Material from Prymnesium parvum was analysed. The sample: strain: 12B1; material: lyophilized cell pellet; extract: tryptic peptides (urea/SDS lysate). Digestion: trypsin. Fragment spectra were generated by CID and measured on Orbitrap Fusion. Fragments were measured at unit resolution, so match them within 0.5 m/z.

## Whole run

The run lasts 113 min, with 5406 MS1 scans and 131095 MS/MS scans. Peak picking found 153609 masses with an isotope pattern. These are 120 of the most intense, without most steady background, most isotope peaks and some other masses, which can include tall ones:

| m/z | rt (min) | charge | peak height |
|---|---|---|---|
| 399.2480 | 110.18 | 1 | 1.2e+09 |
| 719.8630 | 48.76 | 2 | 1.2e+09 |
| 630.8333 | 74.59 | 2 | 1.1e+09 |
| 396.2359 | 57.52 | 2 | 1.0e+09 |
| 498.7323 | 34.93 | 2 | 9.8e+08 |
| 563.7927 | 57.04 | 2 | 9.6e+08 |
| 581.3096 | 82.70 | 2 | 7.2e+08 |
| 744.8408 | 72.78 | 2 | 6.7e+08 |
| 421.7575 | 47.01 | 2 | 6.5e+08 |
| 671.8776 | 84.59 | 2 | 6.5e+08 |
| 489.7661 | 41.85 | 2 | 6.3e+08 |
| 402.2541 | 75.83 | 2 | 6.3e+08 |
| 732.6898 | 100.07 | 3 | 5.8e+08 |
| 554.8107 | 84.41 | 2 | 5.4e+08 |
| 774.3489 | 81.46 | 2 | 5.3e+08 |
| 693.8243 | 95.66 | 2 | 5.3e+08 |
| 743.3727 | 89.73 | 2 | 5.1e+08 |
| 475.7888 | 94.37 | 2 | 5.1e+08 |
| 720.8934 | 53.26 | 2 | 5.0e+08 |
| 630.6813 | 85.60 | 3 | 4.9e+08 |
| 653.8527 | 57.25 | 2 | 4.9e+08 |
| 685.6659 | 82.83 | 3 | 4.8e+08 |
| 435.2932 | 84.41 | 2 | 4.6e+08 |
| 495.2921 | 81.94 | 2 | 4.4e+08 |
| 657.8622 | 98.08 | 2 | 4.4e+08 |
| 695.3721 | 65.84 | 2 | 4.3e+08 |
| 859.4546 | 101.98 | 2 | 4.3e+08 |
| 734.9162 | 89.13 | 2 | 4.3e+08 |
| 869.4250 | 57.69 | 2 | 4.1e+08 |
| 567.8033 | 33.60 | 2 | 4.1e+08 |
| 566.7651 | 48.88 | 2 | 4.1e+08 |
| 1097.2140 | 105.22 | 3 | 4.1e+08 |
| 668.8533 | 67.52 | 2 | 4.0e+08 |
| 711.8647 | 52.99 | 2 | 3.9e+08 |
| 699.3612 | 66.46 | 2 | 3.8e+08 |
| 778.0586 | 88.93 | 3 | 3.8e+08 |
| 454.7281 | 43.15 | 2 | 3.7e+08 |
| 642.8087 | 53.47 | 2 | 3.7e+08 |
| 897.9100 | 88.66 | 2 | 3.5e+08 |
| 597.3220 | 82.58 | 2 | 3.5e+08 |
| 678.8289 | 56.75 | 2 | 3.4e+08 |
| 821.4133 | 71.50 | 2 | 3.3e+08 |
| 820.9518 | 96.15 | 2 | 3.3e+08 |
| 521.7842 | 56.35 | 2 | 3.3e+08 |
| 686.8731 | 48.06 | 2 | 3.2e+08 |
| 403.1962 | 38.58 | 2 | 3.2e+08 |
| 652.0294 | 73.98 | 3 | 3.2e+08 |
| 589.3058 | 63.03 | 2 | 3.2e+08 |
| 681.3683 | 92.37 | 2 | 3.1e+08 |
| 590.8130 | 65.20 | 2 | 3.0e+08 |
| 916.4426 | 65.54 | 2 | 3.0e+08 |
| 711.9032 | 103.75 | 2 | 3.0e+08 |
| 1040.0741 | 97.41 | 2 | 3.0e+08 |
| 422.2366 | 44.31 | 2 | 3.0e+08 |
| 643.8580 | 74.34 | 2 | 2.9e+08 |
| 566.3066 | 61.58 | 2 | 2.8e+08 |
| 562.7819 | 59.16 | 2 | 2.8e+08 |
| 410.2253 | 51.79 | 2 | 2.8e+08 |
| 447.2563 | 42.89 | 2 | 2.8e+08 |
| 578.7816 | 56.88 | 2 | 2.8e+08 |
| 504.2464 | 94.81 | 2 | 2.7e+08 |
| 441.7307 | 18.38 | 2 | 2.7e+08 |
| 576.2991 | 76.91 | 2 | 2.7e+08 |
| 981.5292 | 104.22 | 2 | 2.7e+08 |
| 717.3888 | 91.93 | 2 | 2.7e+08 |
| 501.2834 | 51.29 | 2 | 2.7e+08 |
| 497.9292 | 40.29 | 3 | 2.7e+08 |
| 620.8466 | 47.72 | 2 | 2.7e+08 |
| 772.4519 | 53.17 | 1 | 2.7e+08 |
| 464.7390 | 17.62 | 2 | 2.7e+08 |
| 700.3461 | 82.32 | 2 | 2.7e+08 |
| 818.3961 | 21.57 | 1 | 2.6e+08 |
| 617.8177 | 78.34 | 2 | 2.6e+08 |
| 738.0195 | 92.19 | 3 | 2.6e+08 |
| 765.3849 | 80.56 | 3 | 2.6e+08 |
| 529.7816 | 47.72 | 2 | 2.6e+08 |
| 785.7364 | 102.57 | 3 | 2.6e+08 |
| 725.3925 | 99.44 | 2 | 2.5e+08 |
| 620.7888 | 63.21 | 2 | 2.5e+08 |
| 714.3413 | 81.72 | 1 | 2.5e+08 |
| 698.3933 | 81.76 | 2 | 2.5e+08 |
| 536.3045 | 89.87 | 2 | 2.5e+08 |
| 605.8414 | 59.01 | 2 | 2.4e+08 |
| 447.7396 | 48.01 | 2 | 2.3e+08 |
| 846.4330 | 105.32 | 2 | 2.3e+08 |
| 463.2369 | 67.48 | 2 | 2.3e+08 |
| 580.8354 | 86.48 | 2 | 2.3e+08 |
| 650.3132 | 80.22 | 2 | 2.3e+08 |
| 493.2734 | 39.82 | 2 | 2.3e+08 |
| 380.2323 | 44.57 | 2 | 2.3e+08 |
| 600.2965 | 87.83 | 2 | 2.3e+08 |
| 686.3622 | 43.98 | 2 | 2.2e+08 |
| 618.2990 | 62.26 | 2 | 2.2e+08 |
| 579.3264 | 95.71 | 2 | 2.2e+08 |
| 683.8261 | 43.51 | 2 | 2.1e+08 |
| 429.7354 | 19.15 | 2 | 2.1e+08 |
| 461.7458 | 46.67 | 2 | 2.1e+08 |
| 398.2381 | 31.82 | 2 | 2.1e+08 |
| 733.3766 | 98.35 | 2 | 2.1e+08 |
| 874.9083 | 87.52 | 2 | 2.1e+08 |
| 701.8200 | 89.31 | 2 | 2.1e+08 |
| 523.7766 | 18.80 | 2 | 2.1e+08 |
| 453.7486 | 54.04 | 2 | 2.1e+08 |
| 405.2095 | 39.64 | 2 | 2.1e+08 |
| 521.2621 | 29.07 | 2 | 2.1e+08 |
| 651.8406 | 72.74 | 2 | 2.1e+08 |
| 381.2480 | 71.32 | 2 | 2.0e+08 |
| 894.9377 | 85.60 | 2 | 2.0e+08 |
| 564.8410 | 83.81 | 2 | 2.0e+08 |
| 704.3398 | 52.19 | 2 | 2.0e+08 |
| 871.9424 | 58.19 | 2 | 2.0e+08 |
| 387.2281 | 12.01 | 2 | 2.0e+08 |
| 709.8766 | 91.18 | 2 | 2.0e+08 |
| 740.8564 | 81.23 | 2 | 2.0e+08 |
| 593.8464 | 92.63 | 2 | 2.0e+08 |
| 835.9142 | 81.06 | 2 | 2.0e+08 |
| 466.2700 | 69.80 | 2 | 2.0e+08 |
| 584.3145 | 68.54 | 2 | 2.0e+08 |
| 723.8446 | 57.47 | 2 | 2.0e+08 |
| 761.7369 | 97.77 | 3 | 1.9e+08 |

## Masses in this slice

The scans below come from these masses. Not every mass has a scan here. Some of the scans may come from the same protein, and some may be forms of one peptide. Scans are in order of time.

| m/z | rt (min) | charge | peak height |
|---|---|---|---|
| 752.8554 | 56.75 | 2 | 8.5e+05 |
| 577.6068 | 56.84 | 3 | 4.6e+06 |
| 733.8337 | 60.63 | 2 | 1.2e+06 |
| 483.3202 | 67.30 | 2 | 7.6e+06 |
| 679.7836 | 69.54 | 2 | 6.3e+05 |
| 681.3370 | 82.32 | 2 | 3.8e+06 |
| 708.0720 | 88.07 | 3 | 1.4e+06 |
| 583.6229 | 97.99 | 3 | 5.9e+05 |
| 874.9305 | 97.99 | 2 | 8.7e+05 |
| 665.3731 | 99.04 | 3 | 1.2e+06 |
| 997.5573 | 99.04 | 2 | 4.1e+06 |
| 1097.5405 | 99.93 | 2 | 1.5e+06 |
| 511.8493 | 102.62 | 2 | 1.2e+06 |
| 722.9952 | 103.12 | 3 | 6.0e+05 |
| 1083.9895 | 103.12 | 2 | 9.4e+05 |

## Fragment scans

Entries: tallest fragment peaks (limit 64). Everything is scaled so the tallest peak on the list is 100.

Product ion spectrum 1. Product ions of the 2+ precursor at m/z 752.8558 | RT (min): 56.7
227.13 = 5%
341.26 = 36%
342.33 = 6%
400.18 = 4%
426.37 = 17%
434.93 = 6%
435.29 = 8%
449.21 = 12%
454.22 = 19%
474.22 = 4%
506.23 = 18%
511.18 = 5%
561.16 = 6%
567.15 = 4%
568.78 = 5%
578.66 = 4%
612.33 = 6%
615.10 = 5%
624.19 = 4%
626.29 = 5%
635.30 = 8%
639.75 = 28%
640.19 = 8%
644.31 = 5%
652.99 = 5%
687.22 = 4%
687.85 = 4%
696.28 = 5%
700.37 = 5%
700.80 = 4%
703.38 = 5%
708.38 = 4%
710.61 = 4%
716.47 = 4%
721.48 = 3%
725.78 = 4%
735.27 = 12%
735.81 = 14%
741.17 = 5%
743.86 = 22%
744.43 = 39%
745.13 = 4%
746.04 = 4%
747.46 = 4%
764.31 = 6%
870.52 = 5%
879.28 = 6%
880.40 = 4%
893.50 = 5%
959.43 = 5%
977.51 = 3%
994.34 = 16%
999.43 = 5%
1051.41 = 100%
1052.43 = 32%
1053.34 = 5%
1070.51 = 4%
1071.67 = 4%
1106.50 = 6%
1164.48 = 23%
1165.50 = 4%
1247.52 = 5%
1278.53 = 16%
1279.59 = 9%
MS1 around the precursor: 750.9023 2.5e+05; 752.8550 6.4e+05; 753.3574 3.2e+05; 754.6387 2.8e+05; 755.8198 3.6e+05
First choice: LLNIGDDEEASNSK
Estimated probability: 99%
Alternatives: none found
Protein: Phosphoinositide phospholipase C (AB1Y20_002720, A0AB34JBM4)
Labelled peaks:
227.13 → b2
341.26 → b3
426.37 → a4
435.29 → y4
454.22 → b4
506.23 → y5
511.18 → b5
626.29 → b6
635.30 → y6
639.75 → y12^2
696.28 → y13^2
743.86 → p-H2O^2
764.31 → y7
870.52 → b8
879.28 → y8
880.40 → y8 isotope
994.34 → y9
999.43 → b9
1051.41 → y10
1052.43 → y10 isotope
1070.51 → b10
1164.48 → y11
1165.50 → y11 isotope
1278.53 → y12
1279.59 → y12 isotope

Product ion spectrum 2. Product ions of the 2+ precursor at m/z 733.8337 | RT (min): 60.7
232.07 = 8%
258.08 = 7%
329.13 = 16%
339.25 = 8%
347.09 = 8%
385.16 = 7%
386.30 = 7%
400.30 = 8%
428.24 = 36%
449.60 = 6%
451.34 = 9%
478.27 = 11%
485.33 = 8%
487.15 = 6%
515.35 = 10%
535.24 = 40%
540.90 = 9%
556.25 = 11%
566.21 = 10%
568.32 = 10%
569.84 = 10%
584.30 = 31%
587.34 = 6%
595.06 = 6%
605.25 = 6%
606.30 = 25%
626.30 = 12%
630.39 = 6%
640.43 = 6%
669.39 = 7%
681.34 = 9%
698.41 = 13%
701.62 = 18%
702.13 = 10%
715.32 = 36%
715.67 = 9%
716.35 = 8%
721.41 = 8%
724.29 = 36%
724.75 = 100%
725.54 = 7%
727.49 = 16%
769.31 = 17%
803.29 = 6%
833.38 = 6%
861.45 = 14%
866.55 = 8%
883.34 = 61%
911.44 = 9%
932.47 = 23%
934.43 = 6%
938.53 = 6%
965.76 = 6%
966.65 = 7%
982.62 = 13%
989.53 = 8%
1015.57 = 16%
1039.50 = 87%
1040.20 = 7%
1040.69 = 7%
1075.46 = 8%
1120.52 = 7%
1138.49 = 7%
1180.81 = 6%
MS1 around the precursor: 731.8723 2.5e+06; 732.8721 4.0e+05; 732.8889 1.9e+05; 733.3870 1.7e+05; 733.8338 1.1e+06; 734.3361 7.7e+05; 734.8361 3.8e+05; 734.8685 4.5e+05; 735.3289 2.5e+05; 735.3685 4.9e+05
First choice: GAEAVGVNYAGMDGR
Estimated probability: 99%
Alternatives: none found
Protein: Enoyl reductase (ER) domain-containing protein (AB1Y20_000384, A0AB34K8X8)
Labelled peaks:
232.07 → y2
258.08 → b3
329.13 → b4
347.09 → y3
385.16 → y7^2
400.30 → a5
428.24 → b5
478.27 → y4
485.33 → b6
535.24 → y5
569.84 → y11^2
584.30 → b7
605.25 → y12^2
606.30 → y6
681.34 → b8-NH3
698.41 → b8
724.75 → p-H2O^2
769.31 → y7
833.38 → a9
861.45 → b9
883.34 → y8
932.47 → b10
989.53 → b11
1039.50 → y10
1138.49 → y11

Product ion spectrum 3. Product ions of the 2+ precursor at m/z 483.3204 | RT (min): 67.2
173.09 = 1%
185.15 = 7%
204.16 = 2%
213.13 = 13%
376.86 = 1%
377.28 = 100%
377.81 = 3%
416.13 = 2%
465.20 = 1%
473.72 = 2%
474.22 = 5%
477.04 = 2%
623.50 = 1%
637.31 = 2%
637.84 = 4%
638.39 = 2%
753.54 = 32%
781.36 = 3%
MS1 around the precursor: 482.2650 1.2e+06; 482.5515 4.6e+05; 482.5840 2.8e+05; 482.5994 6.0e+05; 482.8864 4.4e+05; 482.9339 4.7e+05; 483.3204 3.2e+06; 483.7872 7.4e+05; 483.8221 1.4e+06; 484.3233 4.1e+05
First choice: LVPPLVVTK
Estimated probability: 50%
Alternatives: none found
Protein: acetylornithine transaminase (AB1Y20_000970, A0AB34K9J0), if the peptide is right
Labelled peaks:
185.15 → a2
213.13 → b2
377.28 → y7^2
474.22 → p-H2O^2
638.39 → y6-H2O
753.54 → y7

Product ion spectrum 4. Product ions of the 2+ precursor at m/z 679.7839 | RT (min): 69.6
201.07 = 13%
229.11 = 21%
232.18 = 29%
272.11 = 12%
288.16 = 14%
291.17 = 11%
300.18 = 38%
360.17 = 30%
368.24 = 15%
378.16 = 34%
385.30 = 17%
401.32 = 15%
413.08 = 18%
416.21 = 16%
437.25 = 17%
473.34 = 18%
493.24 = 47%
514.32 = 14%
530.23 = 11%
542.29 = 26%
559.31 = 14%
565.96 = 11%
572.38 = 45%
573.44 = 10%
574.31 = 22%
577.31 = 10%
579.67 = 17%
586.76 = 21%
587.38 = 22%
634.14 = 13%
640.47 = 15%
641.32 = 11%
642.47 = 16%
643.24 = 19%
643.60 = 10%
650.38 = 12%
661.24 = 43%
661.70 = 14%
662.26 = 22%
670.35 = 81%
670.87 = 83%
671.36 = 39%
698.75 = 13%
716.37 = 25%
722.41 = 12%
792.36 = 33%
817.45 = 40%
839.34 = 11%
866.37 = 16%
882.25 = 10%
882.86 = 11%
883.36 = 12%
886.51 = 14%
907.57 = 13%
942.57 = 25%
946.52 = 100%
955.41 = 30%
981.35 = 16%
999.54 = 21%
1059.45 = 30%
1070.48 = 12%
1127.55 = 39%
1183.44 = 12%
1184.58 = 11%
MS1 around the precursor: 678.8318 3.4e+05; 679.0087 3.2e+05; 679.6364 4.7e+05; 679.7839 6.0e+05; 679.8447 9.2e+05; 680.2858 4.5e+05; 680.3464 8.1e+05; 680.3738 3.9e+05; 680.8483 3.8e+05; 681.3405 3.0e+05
First choice: GEGC[Carbamidomethyl]YLWDSSGK
Estimated probability: 99%
Alternatives: none found
Protein: acetylornithine transaminase (AB1Y20_000970, A0AB34K9J0)
Labelled peaks:
291.17 → y3
360.17 → y4-H2O
378.16 → y4
493.24 → y5
586.76 → y10^2
670.87 → p-H2O^2
792.36 → y7
866.37 → b7
955.41 → y8
981.35 → b8

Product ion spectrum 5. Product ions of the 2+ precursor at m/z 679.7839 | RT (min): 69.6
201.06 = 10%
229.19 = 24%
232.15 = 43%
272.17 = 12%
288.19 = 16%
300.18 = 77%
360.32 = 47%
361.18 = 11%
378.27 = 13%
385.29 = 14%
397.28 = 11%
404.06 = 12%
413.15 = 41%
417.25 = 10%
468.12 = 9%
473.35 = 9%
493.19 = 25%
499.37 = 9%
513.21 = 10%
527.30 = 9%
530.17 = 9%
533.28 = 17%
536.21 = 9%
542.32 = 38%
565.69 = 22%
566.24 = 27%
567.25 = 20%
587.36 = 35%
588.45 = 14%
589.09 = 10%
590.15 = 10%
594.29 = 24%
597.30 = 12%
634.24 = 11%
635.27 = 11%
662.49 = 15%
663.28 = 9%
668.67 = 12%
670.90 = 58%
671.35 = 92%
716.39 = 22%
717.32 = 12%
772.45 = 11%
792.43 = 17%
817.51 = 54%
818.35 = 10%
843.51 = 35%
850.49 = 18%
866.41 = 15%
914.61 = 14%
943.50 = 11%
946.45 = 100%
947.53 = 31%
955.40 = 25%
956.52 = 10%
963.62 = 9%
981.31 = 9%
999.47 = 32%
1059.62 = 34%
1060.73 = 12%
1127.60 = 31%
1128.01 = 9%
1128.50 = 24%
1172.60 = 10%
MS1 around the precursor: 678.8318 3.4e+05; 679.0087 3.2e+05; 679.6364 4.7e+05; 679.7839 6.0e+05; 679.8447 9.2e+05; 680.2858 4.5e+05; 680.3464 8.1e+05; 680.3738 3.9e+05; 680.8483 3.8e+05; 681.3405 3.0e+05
Same precursor as scan 4 and at about the same time. Shared peaks include scan 4's b7, b8, y4, y5, y7 and y8.
First choice: GEGC[Carbamidomethyl]YLWDSSGK
Estimated probability: 90%
Alternatives: none found
Protein: acetylornithine transaminase (AB1Y20_000970, A0AB34K9J0)
Labelled peaks:
378.27 → y4
404.06 → b4
493.19 → y5
670.90 → p-H2O^2
792.43 → y7
866.41 → b7
955.40 → y8
956.52 → y8 isotope
981.31 → b8
1172.60 → y10

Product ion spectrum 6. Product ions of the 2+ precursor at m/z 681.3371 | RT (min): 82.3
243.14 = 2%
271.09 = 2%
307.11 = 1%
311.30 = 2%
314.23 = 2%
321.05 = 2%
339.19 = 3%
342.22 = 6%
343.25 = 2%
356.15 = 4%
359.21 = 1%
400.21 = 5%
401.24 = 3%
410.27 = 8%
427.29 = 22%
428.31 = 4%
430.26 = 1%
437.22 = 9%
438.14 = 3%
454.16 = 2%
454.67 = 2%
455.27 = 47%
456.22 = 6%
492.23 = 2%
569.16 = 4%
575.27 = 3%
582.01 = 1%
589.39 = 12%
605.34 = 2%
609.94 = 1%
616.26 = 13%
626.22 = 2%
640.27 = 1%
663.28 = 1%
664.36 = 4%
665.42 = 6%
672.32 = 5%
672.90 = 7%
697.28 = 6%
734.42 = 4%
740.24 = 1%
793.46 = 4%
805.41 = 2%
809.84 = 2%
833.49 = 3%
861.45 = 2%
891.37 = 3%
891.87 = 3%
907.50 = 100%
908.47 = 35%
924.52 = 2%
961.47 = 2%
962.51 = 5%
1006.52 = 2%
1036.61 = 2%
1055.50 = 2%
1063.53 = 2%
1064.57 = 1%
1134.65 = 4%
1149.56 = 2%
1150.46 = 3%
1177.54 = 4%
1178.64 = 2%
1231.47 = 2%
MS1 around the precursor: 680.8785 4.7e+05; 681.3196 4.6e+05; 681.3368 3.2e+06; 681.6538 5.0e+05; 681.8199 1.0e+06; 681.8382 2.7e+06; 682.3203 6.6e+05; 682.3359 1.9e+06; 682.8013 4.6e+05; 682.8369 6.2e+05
First choice: ALGGGVPIGAMMC[Carbamidomethyl]K
Estimated probability: 99%
Alternatives: none found
Protein: acetylornithine transaminase (AB1Y20_000970, A0AB34K9J0)
Labelled peaks:
271.09 → a4
307.11 → y2
339.19 → b5-NH3
356.15 → b5
427.29 → a6
437.22 → b6-H2O
438.14 → y3
455.27 → b6
456.22 → b6 isotope
569.16 → y4
589.39 → y12^2
640.27 → y5
665.42 → b8
672.32 → p-H2O^2
697.28 → y6
793.46 → b10
907.50 → y8
908.47 → y8 isotope
924.52 → b11
1055.50 → b12
1063.53 → y10
1064.57 → y10 isotope
1177.54 → y12
1178.64 → y12 isotope

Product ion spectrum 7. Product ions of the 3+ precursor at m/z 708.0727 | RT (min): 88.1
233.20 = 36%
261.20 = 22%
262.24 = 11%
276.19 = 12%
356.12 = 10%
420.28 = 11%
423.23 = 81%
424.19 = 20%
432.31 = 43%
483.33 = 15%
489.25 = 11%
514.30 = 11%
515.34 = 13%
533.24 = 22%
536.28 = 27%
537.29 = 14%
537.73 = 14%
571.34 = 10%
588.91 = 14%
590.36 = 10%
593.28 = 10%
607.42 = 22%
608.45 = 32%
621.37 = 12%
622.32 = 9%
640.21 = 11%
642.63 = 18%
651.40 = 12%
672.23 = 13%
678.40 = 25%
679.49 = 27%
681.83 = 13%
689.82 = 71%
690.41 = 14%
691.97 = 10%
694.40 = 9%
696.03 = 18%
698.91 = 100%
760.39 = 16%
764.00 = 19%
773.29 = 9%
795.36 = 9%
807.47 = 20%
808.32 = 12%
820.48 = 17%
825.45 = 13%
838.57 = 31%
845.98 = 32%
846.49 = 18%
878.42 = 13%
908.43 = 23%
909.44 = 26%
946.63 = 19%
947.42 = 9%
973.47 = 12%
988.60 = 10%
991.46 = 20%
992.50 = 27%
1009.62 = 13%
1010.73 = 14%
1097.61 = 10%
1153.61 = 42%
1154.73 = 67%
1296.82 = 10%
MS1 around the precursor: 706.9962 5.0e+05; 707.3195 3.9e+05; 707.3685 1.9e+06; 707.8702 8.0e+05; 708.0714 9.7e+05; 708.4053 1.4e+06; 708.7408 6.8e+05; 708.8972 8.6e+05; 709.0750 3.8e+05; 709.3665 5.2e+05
First choice: KVAAILLEPLQGEGGITPSTK
Estimated probability: 90%
Alternatives: none found
Protein: acetylornithine transaminase (AB1Y20_000970, A0AB34K9J0)
Labelled peaks:
432.31 → y4
483.33 → b5
515.34 → y5-H2O
533.24 → y5
537.73 → y11^2
588.91 → b11^2
608.45 → b12-H2O^2
681.83 → b13^2
760.39 → y8
764.00 → y15^2
795.36 → b16^2
820.48 → y16^2 or b8-H2O
838.57 → b8
845.98 → b17^2
946.63 → y10
988.60 → b20^2 or y20-H2O^2

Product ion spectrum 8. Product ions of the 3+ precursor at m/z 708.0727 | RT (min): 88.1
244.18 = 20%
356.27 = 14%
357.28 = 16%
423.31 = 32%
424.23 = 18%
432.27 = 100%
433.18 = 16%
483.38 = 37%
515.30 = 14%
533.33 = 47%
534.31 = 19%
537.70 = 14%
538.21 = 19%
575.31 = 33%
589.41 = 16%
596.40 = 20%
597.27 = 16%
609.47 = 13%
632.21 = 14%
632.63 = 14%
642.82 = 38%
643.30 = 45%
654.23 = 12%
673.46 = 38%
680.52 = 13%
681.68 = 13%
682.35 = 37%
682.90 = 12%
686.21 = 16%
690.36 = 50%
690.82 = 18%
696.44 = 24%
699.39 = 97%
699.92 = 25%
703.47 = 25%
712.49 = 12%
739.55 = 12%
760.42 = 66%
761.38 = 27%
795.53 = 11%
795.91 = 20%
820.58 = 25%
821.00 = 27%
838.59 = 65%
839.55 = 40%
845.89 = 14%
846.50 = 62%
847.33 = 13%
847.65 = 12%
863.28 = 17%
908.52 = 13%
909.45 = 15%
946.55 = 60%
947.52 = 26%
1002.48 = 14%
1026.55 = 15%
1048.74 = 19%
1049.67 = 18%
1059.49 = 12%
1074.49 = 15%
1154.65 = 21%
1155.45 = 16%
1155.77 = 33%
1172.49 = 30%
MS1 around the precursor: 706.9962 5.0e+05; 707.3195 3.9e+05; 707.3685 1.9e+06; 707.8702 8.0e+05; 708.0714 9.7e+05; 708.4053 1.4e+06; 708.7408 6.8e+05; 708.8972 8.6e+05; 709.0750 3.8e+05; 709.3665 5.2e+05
Same precursor as scan 7 and at about the same time. Recurring here: scan 7's b8, b16^2, b17^2, y4, y5, y8, y10 and y11^2.
First choice: KVAAILLEPLQGEGGITPSTK
Estimated probability: 90%
Alternatives: none found
Protein: acetylornithine transaminase (AB1Y20_000970, A0AB34K9J0)
Labelled peaks:
432.27 → y4
433.18 → y4 isotope
483.38 → b5
515.30 → y5-H2O
533.33 → y5
534.31 → y5 isotope
537.70 → y11^2
596.40 → b6
643.30 → y13^2
682.35 → b13^2
703.47 → y7
760.42 → y8
761.38 → y8 isotope
795.53 → b16^2
820.58 → b8-H2O or y16^2
838.59 → b8
839.55 → b8 isotope
845.89 → b17^2
946.55 → y10
947.52 → y10 isotope
1048.74 → b10
1074.49 → y11

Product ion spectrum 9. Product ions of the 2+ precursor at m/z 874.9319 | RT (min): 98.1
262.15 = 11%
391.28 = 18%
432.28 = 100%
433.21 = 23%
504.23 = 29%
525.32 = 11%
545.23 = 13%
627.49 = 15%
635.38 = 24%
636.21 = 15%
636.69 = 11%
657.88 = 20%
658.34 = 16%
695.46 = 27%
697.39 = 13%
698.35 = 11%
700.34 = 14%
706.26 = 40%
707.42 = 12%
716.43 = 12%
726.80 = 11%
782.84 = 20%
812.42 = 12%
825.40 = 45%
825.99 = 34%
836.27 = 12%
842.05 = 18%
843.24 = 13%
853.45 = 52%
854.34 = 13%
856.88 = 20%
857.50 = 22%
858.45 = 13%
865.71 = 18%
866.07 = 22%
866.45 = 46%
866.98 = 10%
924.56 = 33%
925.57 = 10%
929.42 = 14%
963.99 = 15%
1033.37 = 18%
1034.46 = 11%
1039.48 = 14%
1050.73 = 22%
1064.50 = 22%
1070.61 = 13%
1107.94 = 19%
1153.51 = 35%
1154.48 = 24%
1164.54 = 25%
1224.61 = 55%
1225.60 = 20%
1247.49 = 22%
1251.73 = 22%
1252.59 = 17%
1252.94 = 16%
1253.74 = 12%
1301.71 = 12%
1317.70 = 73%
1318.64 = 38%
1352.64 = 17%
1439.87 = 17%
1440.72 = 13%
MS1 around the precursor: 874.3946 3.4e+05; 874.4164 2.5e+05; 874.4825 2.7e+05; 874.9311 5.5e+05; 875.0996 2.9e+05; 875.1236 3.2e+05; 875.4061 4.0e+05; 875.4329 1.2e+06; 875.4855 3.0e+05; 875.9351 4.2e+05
First choice: VPLSQANDAFAMIESR
Estimated probability: 99%
Alternatives: none found
Protein: Enoyl reductase (ER) domain-containing protein (AB1Y20_000384, A0AB34K8X8)
Labelled peaks:
262.15 → y2
391.28 → y3
504.23 → y4
525.32 → b5
635.38 → y5
706.26 → y6
707.42 → y6 isotope
825.40 → b8
853.45 → y7
854.34 → y7 isotope
866.07 → p-H2O^2
924.56 → y8
925.57 → y8 isotope
1039.48 → y9
1153.51 → y10
1154.48 → y10 isotope
1224.61 → y11
1225.60 → y11 isotope
1352.64 → y12

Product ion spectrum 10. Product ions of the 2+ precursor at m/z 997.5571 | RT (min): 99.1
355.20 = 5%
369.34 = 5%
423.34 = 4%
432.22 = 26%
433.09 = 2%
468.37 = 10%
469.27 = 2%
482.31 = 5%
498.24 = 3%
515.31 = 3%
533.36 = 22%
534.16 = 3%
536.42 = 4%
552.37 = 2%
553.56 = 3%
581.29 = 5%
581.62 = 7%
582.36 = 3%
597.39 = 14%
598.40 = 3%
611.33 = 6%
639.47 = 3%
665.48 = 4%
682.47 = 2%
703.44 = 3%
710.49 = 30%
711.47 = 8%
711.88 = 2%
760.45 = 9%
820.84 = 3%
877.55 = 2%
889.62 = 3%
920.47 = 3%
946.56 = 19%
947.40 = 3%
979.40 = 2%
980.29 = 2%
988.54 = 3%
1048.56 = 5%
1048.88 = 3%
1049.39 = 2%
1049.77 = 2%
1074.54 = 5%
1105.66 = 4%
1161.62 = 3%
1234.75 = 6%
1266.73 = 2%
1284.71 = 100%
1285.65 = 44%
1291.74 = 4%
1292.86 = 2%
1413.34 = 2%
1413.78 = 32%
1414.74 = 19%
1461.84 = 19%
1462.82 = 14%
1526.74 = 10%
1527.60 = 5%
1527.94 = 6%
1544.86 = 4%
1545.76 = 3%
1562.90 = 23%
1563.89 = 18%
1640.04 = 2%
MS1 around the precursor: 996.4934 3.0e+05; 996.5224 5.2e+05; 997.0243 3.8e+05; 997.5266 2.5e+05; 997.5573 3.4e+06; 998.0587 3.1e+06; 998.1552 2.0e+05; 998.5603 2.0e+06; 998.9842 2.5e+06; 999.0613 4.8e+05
Against scan 7, the neutral mass is about 128.10 Da lighter. The peaks in common include that scan's y4, y5, y8 and y10. Moved by the same mass: that scan's b5 to 355.20 (b4 here), b8 to 710.49 (b7 here).
First choice: VAAILLEPLQGEGGITPSTK
Estimated probability: 99%
Alternatives: none found
Protein: acetylornithine transaminase (AB1Y20_000970, A0AB34K9J0)
Labelled peaks:
355.20 → b4
432.22 → y4
433.09 → y4 isotope
468.37 → b5
469.27 → b5 isotope
515.31 → y5-H2O
533.36 → y5
534.16 → y5 isotope
581.29 → b6
682.47 → a7
703.44 → y7
710.49 → b7
711.47 → b7 isotope
760.45 → y8
889.62 → y9
920.47 → b9
946.56 → y10
947.40 → y10 isotope
1048.56 → b10
1074.54 → y11
1105.66 → b11
1234.75 → b12
1266.73 → y13-H2O
1284.71 → y13
1285.65 → y13 isotope
1291.74 → b13
1292.86 → b13 isotope
1413.78 → y14
1414.74 → y14 isotope
1461.84 → b15
1462.82 → b15 isotope
1526.74 → y15
1527.60 → y15 isotope
1544.86 → b16-H2O
1545.76 → b16-H2O isotope
1562.90 → b16
1563.89 → b16 isotope
1640.04 → y16

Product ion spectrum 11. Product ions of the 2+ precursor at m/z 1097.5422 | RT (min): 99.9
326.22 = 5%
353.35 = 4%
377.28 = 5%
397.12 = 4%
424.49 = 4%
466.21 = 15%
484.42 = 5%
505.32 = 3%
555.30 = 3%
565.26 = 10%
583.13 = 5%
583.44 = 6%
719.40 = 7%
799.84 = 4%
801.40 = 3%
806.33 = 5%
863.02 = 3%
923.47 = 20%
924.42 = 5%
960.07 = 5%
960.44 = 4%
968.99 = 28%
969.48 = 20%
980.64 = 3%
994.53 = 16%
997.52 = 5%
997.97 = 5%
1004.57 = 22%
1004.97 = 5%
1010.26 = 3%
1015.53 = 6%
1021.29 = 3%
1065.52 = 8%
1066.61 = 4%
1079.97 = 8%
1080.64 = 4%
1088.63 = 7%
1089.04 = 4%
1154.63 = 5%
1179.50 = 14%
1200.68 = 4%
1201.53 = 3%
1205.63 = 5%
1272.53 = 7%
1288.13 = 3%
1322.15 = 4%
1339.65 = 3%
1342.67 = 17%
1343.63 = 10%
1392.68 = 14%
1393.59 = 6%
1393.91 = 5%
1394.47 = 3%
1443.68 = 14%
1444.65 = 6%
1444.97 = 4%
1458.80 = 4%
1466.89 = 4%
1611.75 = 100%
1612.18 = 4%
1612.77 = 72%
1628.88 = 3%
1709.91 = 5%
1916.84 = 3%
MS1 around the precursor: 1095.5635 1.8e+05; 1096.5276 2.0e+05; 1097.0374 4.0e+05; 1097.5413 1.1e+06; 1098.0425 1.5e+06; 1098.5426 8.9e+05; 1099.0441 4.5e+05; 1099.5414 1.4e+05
First choice: VSAPDLPATYNAAGFDQVVMK
Estimated probability: 99%
Alternatives: none found
Protein: acetylornithine transaminase (AB1Y20_000970, A0AB34K9J0)
Labelled peaks:
377.28 → y3
555.30 → a6
565.26 → b6-H2O
583.44 → b6
719.40 → y6
806.33 → y15^2
863.02 → y16^2
923.47 → y8
924.42 → y8 isotope
968.99 → y18^2
994.53 → y9
997.52 → b10-H2O
1004.57 → y19^2
1015.53 → b10
1065.52 → y10
1066.61 → y10 isotope
1088.63 → p-H2O^2
1179.50 → y11
1200.68 → b12
1201.53 → b12 isotope
1342.67 → y12
1343.63 → y12 isotope
1443.68 → y13
1444.65 → y13 isotope
1458.80 → b15-NH3
1611.75 → y15
1916.84 → b19

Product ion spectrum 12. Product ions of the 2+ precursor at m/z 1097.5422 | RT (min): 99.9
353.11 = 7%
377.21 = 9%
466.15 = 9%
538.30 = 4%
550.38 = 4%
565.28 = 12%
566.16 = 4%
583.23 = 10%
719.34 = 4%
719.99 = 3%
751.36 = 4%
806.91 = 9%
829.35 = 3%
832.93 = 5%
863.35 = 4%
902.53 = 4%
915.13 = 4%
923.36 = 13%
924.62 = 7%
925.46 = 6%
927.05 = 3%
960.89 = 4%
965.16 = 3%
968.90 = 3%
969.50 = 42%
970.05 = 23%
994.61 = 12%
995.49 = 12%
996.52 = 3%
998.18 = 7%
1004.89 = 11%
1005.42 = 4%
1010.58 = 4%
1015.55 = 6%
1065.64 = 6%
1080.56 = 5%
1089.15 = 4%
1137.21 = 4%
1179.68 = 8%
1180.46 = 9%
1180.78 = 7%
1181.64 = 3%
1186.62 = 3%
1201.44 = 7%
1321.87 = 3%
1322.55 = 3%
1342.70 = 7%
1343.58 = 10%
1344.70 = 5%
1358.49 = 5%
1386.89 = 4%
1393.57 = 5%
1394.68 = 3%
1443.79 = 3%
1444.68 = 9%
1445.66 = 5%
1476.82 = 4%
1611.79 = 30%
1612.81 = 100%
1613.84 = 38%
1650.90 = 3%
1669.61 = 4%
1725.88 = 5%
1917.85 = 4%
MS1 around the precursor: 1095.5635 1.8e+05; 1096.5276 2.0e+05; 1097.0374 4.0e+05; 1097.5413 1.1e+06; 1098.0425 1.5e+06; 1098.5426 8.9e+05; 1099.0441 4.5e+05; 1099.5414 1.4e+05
The same precursor as scan 11 and at about the same time. Shared peaks include that scan's y9, y10, y11, y12, y13, y15, y18^2 and y19^2.
First choice: VSAPDLPATYNAAGFDQVVMK
Estimated probability: 99%
Alternatives: none found
Protein: acetylornithine transaminase (AB1Y20_000970, A0AB34K9J0)
Labelled peaks:
377.21 → y3
565.28 → b6-H2O
566.16 → b6-H2O isotope
583.23 → b6
719.34 → y6
751.36 → b8
923.36 → y8
968.90 → y18^2
994.61 → y9
995.49 → y19-H2O^2
1004.89 → y19^2
1015.55 → b10
1065.64 → y10
1179.68 → y11
1342.70 → y12
1443.79 → y13
1611.79 → y15

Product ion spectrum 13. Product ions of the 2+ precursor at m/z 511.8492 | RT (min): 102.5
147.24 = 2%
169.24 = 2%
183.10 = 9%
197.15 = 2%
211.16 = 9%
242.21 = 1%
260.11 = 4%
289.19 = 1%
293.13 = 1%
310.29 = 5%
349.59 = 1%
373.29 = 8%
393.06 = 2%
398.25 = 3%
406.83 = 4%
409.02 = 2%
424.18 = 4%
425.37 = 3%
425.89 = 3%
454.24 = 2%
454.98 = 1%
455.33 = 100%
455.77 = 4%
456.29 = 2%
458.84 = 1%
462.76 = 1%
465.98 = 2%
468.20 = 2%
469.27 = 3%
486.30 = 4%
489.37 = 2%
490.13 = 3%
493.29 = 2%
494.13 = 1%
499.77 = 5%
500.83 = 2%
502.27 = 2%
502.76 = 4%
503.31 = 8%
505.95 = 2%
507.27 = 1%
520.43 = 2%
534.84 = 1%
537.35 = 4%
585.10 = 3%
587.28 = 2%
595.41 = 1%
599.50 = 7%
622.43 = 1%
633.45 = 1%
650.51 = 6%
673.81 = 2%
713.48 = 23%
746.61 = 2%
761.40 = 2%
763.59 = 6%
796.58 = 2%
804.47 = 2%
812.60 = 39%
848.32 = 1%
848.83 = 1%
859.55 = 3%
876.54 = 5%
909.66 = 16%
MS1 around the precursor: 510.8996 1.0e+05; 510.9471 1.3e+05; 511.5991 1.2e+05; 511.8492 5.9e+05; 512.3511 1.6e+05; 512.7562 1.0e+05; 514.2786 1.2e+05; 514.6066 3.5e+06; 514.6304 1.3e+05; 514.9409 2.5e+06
First choice: LPVNLLLLK
Estimated probability: 99%
Alternatives: none found
Protein: Enoyl reductase (ER) domain-containing protein (AB1Y20_000384, A0AB34K8X8)
Labelled peaks:
147.24 → y1
183.10 → a2
211.16 → b2
260.11 → y2
310.29 → b3
373.29 → y3
406.83 → y7^2
424.18 → b4
455.33 → y8^2
469.27 → y4-NH3
486.30 → y4
537.35 → b5
599.50 → y5
650.51 → b6
713.48 → y6
746.61 → b7-NH3
763.59 → b7
812.60 → y7
859.55 → b8-NH3
876.54 → b8
909.66 → y8

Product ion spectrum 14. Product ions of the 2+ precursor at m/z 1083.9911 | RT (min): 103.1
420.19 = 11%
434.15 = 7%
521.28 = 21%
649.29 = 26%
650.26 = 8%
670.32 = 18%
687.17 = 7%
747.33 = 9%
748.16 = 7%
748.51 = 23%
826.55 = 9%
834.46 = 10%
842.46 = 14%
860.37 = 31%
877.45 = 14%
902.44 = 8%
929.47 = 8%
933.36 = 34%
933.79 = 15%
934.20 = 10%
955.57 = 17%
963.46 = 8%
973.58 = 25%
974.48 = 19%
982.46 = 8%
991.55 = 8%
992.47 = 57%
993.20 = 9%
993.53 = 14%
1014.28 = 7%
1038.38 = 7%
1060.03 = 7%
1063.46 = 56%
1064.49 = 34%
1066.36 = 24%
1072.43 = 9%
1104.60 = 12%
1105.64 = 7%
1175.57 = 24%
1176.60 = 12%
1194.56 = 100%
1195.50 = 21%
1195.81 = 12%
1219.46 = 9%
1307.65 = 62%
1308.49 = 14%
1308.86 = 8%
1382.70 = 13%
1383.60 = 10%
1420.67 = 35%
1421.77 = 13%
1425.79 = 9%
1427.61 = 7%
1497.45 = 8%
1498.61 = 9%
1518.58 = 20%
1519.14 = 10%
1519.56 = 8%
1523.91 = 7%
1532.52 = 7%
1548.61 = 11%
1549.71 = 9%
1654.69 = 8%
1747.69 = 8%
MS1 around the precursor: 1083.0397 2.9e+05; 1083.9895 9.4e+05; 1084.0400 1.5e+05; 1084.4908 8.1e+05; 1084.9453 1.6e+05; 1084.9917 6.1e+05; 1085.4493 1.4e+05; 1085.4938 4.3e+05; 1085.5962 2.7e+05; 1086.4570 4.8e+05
First choice: LC[Carbamidomethyl]DETGALLMADEVQTGMGR
Estimated probability: 99%
Alternatives: none found
Protein: acetylornithine transaminase (AB1Y20_000970, A0AB34K9J0)
Labelled peaks:
420.19 → y4
521.28 → y5
649.29 → y6
650.26 → y6 isotope
747.33 → b7
748.51 → y7
842.46 → b8-H2O
860.37 → b8
877.45 → y8
955.57 → b9-H2O
973.58 → b9
992.47 → y9
1063.46 → y10
1064.49 → y10 isotope
1104.60 → b10
1105.64 → b10 isotope
1175.57 → b11
1176.60 → b11 isotope
1194.56 → y11
1195.50 → y11 isotope
1307.65 → y12
1308.49 → y12 isotope
1420.67 → y13
1421.77 → y13 isotope
1518.58 → b14
1747.69 → b16

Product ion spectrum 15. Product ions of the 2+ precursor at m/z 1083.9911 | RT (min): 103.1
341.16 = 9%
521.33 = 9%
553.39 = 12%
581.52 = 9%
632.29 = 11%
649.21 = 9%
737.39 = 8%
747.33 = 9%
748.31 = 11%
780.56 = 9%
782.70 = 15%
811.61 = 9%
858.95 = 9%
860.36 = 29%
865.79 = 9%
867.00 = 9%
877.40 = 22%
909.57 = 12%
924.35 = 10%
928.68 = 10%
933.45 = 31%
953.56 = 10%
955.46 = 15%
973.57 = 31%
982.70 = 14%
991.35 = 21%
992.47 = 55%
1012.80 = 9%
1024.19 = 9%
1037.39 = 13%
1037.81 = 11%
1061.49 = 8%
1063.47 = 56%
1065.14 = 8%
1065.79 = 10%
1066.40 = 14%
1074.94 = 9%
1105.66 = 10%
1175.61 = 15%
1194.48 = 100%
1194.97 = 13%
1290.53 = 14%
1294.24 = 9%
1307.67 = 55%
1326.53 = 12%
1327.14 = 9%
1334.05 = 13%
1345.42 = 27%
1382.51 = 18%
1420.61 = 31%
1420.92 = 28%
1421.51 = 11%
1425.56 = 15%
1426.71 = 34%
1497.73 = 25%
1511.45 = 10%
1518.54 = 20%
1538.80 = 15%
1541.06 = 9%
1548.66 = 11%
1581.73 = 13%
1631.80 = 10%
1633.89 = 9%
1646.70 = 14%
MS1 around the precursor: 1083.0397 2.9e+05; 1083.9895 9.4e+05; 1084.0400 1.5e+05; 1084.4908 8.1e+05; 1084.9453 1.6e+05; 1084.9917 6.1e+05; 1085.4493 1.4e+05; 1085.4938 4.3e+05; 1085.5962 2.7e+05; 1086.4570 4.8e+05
Same precursor as scan 14 and at about the same time. Shared peaks include scan 14's y6, y7, y8, y9, y10, y11, y12 and y13.
First choice: LC[Carbamidomethyl]DETGALLMADEVQTGMGR
Estimated probability: 99%
Alternatives: none found
Protein: acetylornithine transaminase (AB1Y20_000970, A0AB34K9J0)
Labelled peaks:
521.33 → y5
632.29 → y6-NH3
649.21 → y6
747.33 → b7
748.31 → y7
860.36 → b8
877.40 → y8
955.46 → b9-H2O
973.57 → b9
992.47 → y9
1063.47 → y10
1074.94 → p-H2O^2
1175.61 → b11
1194.48 → y11
1290.53 → b12
1307.67 → y12
1420.61 → y13
1518.54 → b14
1548.66 → y15
1631.80 → y16-H2O
1646.70 → b15

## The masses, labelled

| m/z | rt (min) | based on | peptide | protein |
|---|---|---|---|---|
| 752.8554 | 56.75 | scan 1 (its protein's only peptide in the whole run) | LLNIGDDEEASNSK | Phosphoinositide phospholipase C (A0AB34JBM4) (rests on one peptide) |
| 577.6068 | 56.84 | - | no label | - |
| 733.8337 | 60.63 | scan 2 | GAEAVGVNYAGMDGR | Enoyl reductase (ER) domain-containing protein (A0AB34K8X8) |
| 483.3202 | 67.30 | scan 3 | LVPPLVVTK (uncertain) | acetylornithine transaminase (A0AB34K9J0), if the peptide is right |
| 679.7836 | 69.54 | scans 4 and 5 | GEGC[Carbamidomethyl]YLWDSSGK | acetylornithine transaminase (A0AB34K9J0) |
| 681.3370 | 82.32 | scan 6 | ALGGGVPIGAMMC[Carbamidomethyl]K | acetylornithine transaminase (A0AB34K9J0) |
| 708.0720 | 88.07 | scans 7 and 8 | KVAAILLEPLQGEGGITPSTK | acetylornithine transaminase (A0AB34K9J0) |
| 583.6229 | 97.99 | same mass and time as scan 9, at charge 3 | VPLSQANDAFAMIESR | Enoyl reductase (ER) domain-containing protein (A0AB34K8X8) |
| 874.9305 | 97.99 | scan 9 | VPLSQANDAFAMIESR | Enoyl reductase (ER) domain-containing protein (A0AB34K8X8) |
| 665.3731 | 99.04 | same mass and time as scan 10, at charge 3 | VAAILLEPLQGEGGITPSTK | acetylornithine transaminase (A0AB34K9J0) |
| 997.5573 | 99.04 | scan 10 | VAAILLEPLQGEGGITPSTK | acetylornithine transaminase (A0AB34K9J0) |
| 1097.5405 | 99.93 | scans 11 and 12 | VSAPDLPATYNAAGFDQVVMK | acetylornithine transaminase (A0AB34K9J0) |
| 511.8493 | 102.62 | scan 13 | LPVNLLLLK | Enoyl reductase (ER) domain-containing protein (A0AB34K8X8) |
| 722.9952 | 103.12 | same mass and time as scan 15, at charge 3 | LC[Carbamidomethyl]DETGALLMADEVQTGMGR | acetylornithine transaminase (A0AB34K9J0) |
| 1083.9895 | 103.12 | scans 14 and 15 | LC[Carbamidomethyl]DETGALLMADEVQTGMGR | acetylornithine transaminase (A0AB34K9J0) |

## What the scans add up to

- Scans 2, 9 and 13: 3 peptides of Enoyl reductase (ER) domain-containing protein (AB1Y20_000384, A0AB34K8X8). These scans cover residues 206-220, 273-281 and 325-340 of its 350 residues.
- Scans 4, 5, 6, 7, 8, 10, 11, 12, 14 and 15: 6 peptides of acetylornithine transaminase (AB1Y20_000970, A0AB34K9J0). These scans cover residues 31-51, 63-74, 233-253, 262-281 and 303-316 of its 453 residues. Scan 3 may belong here too.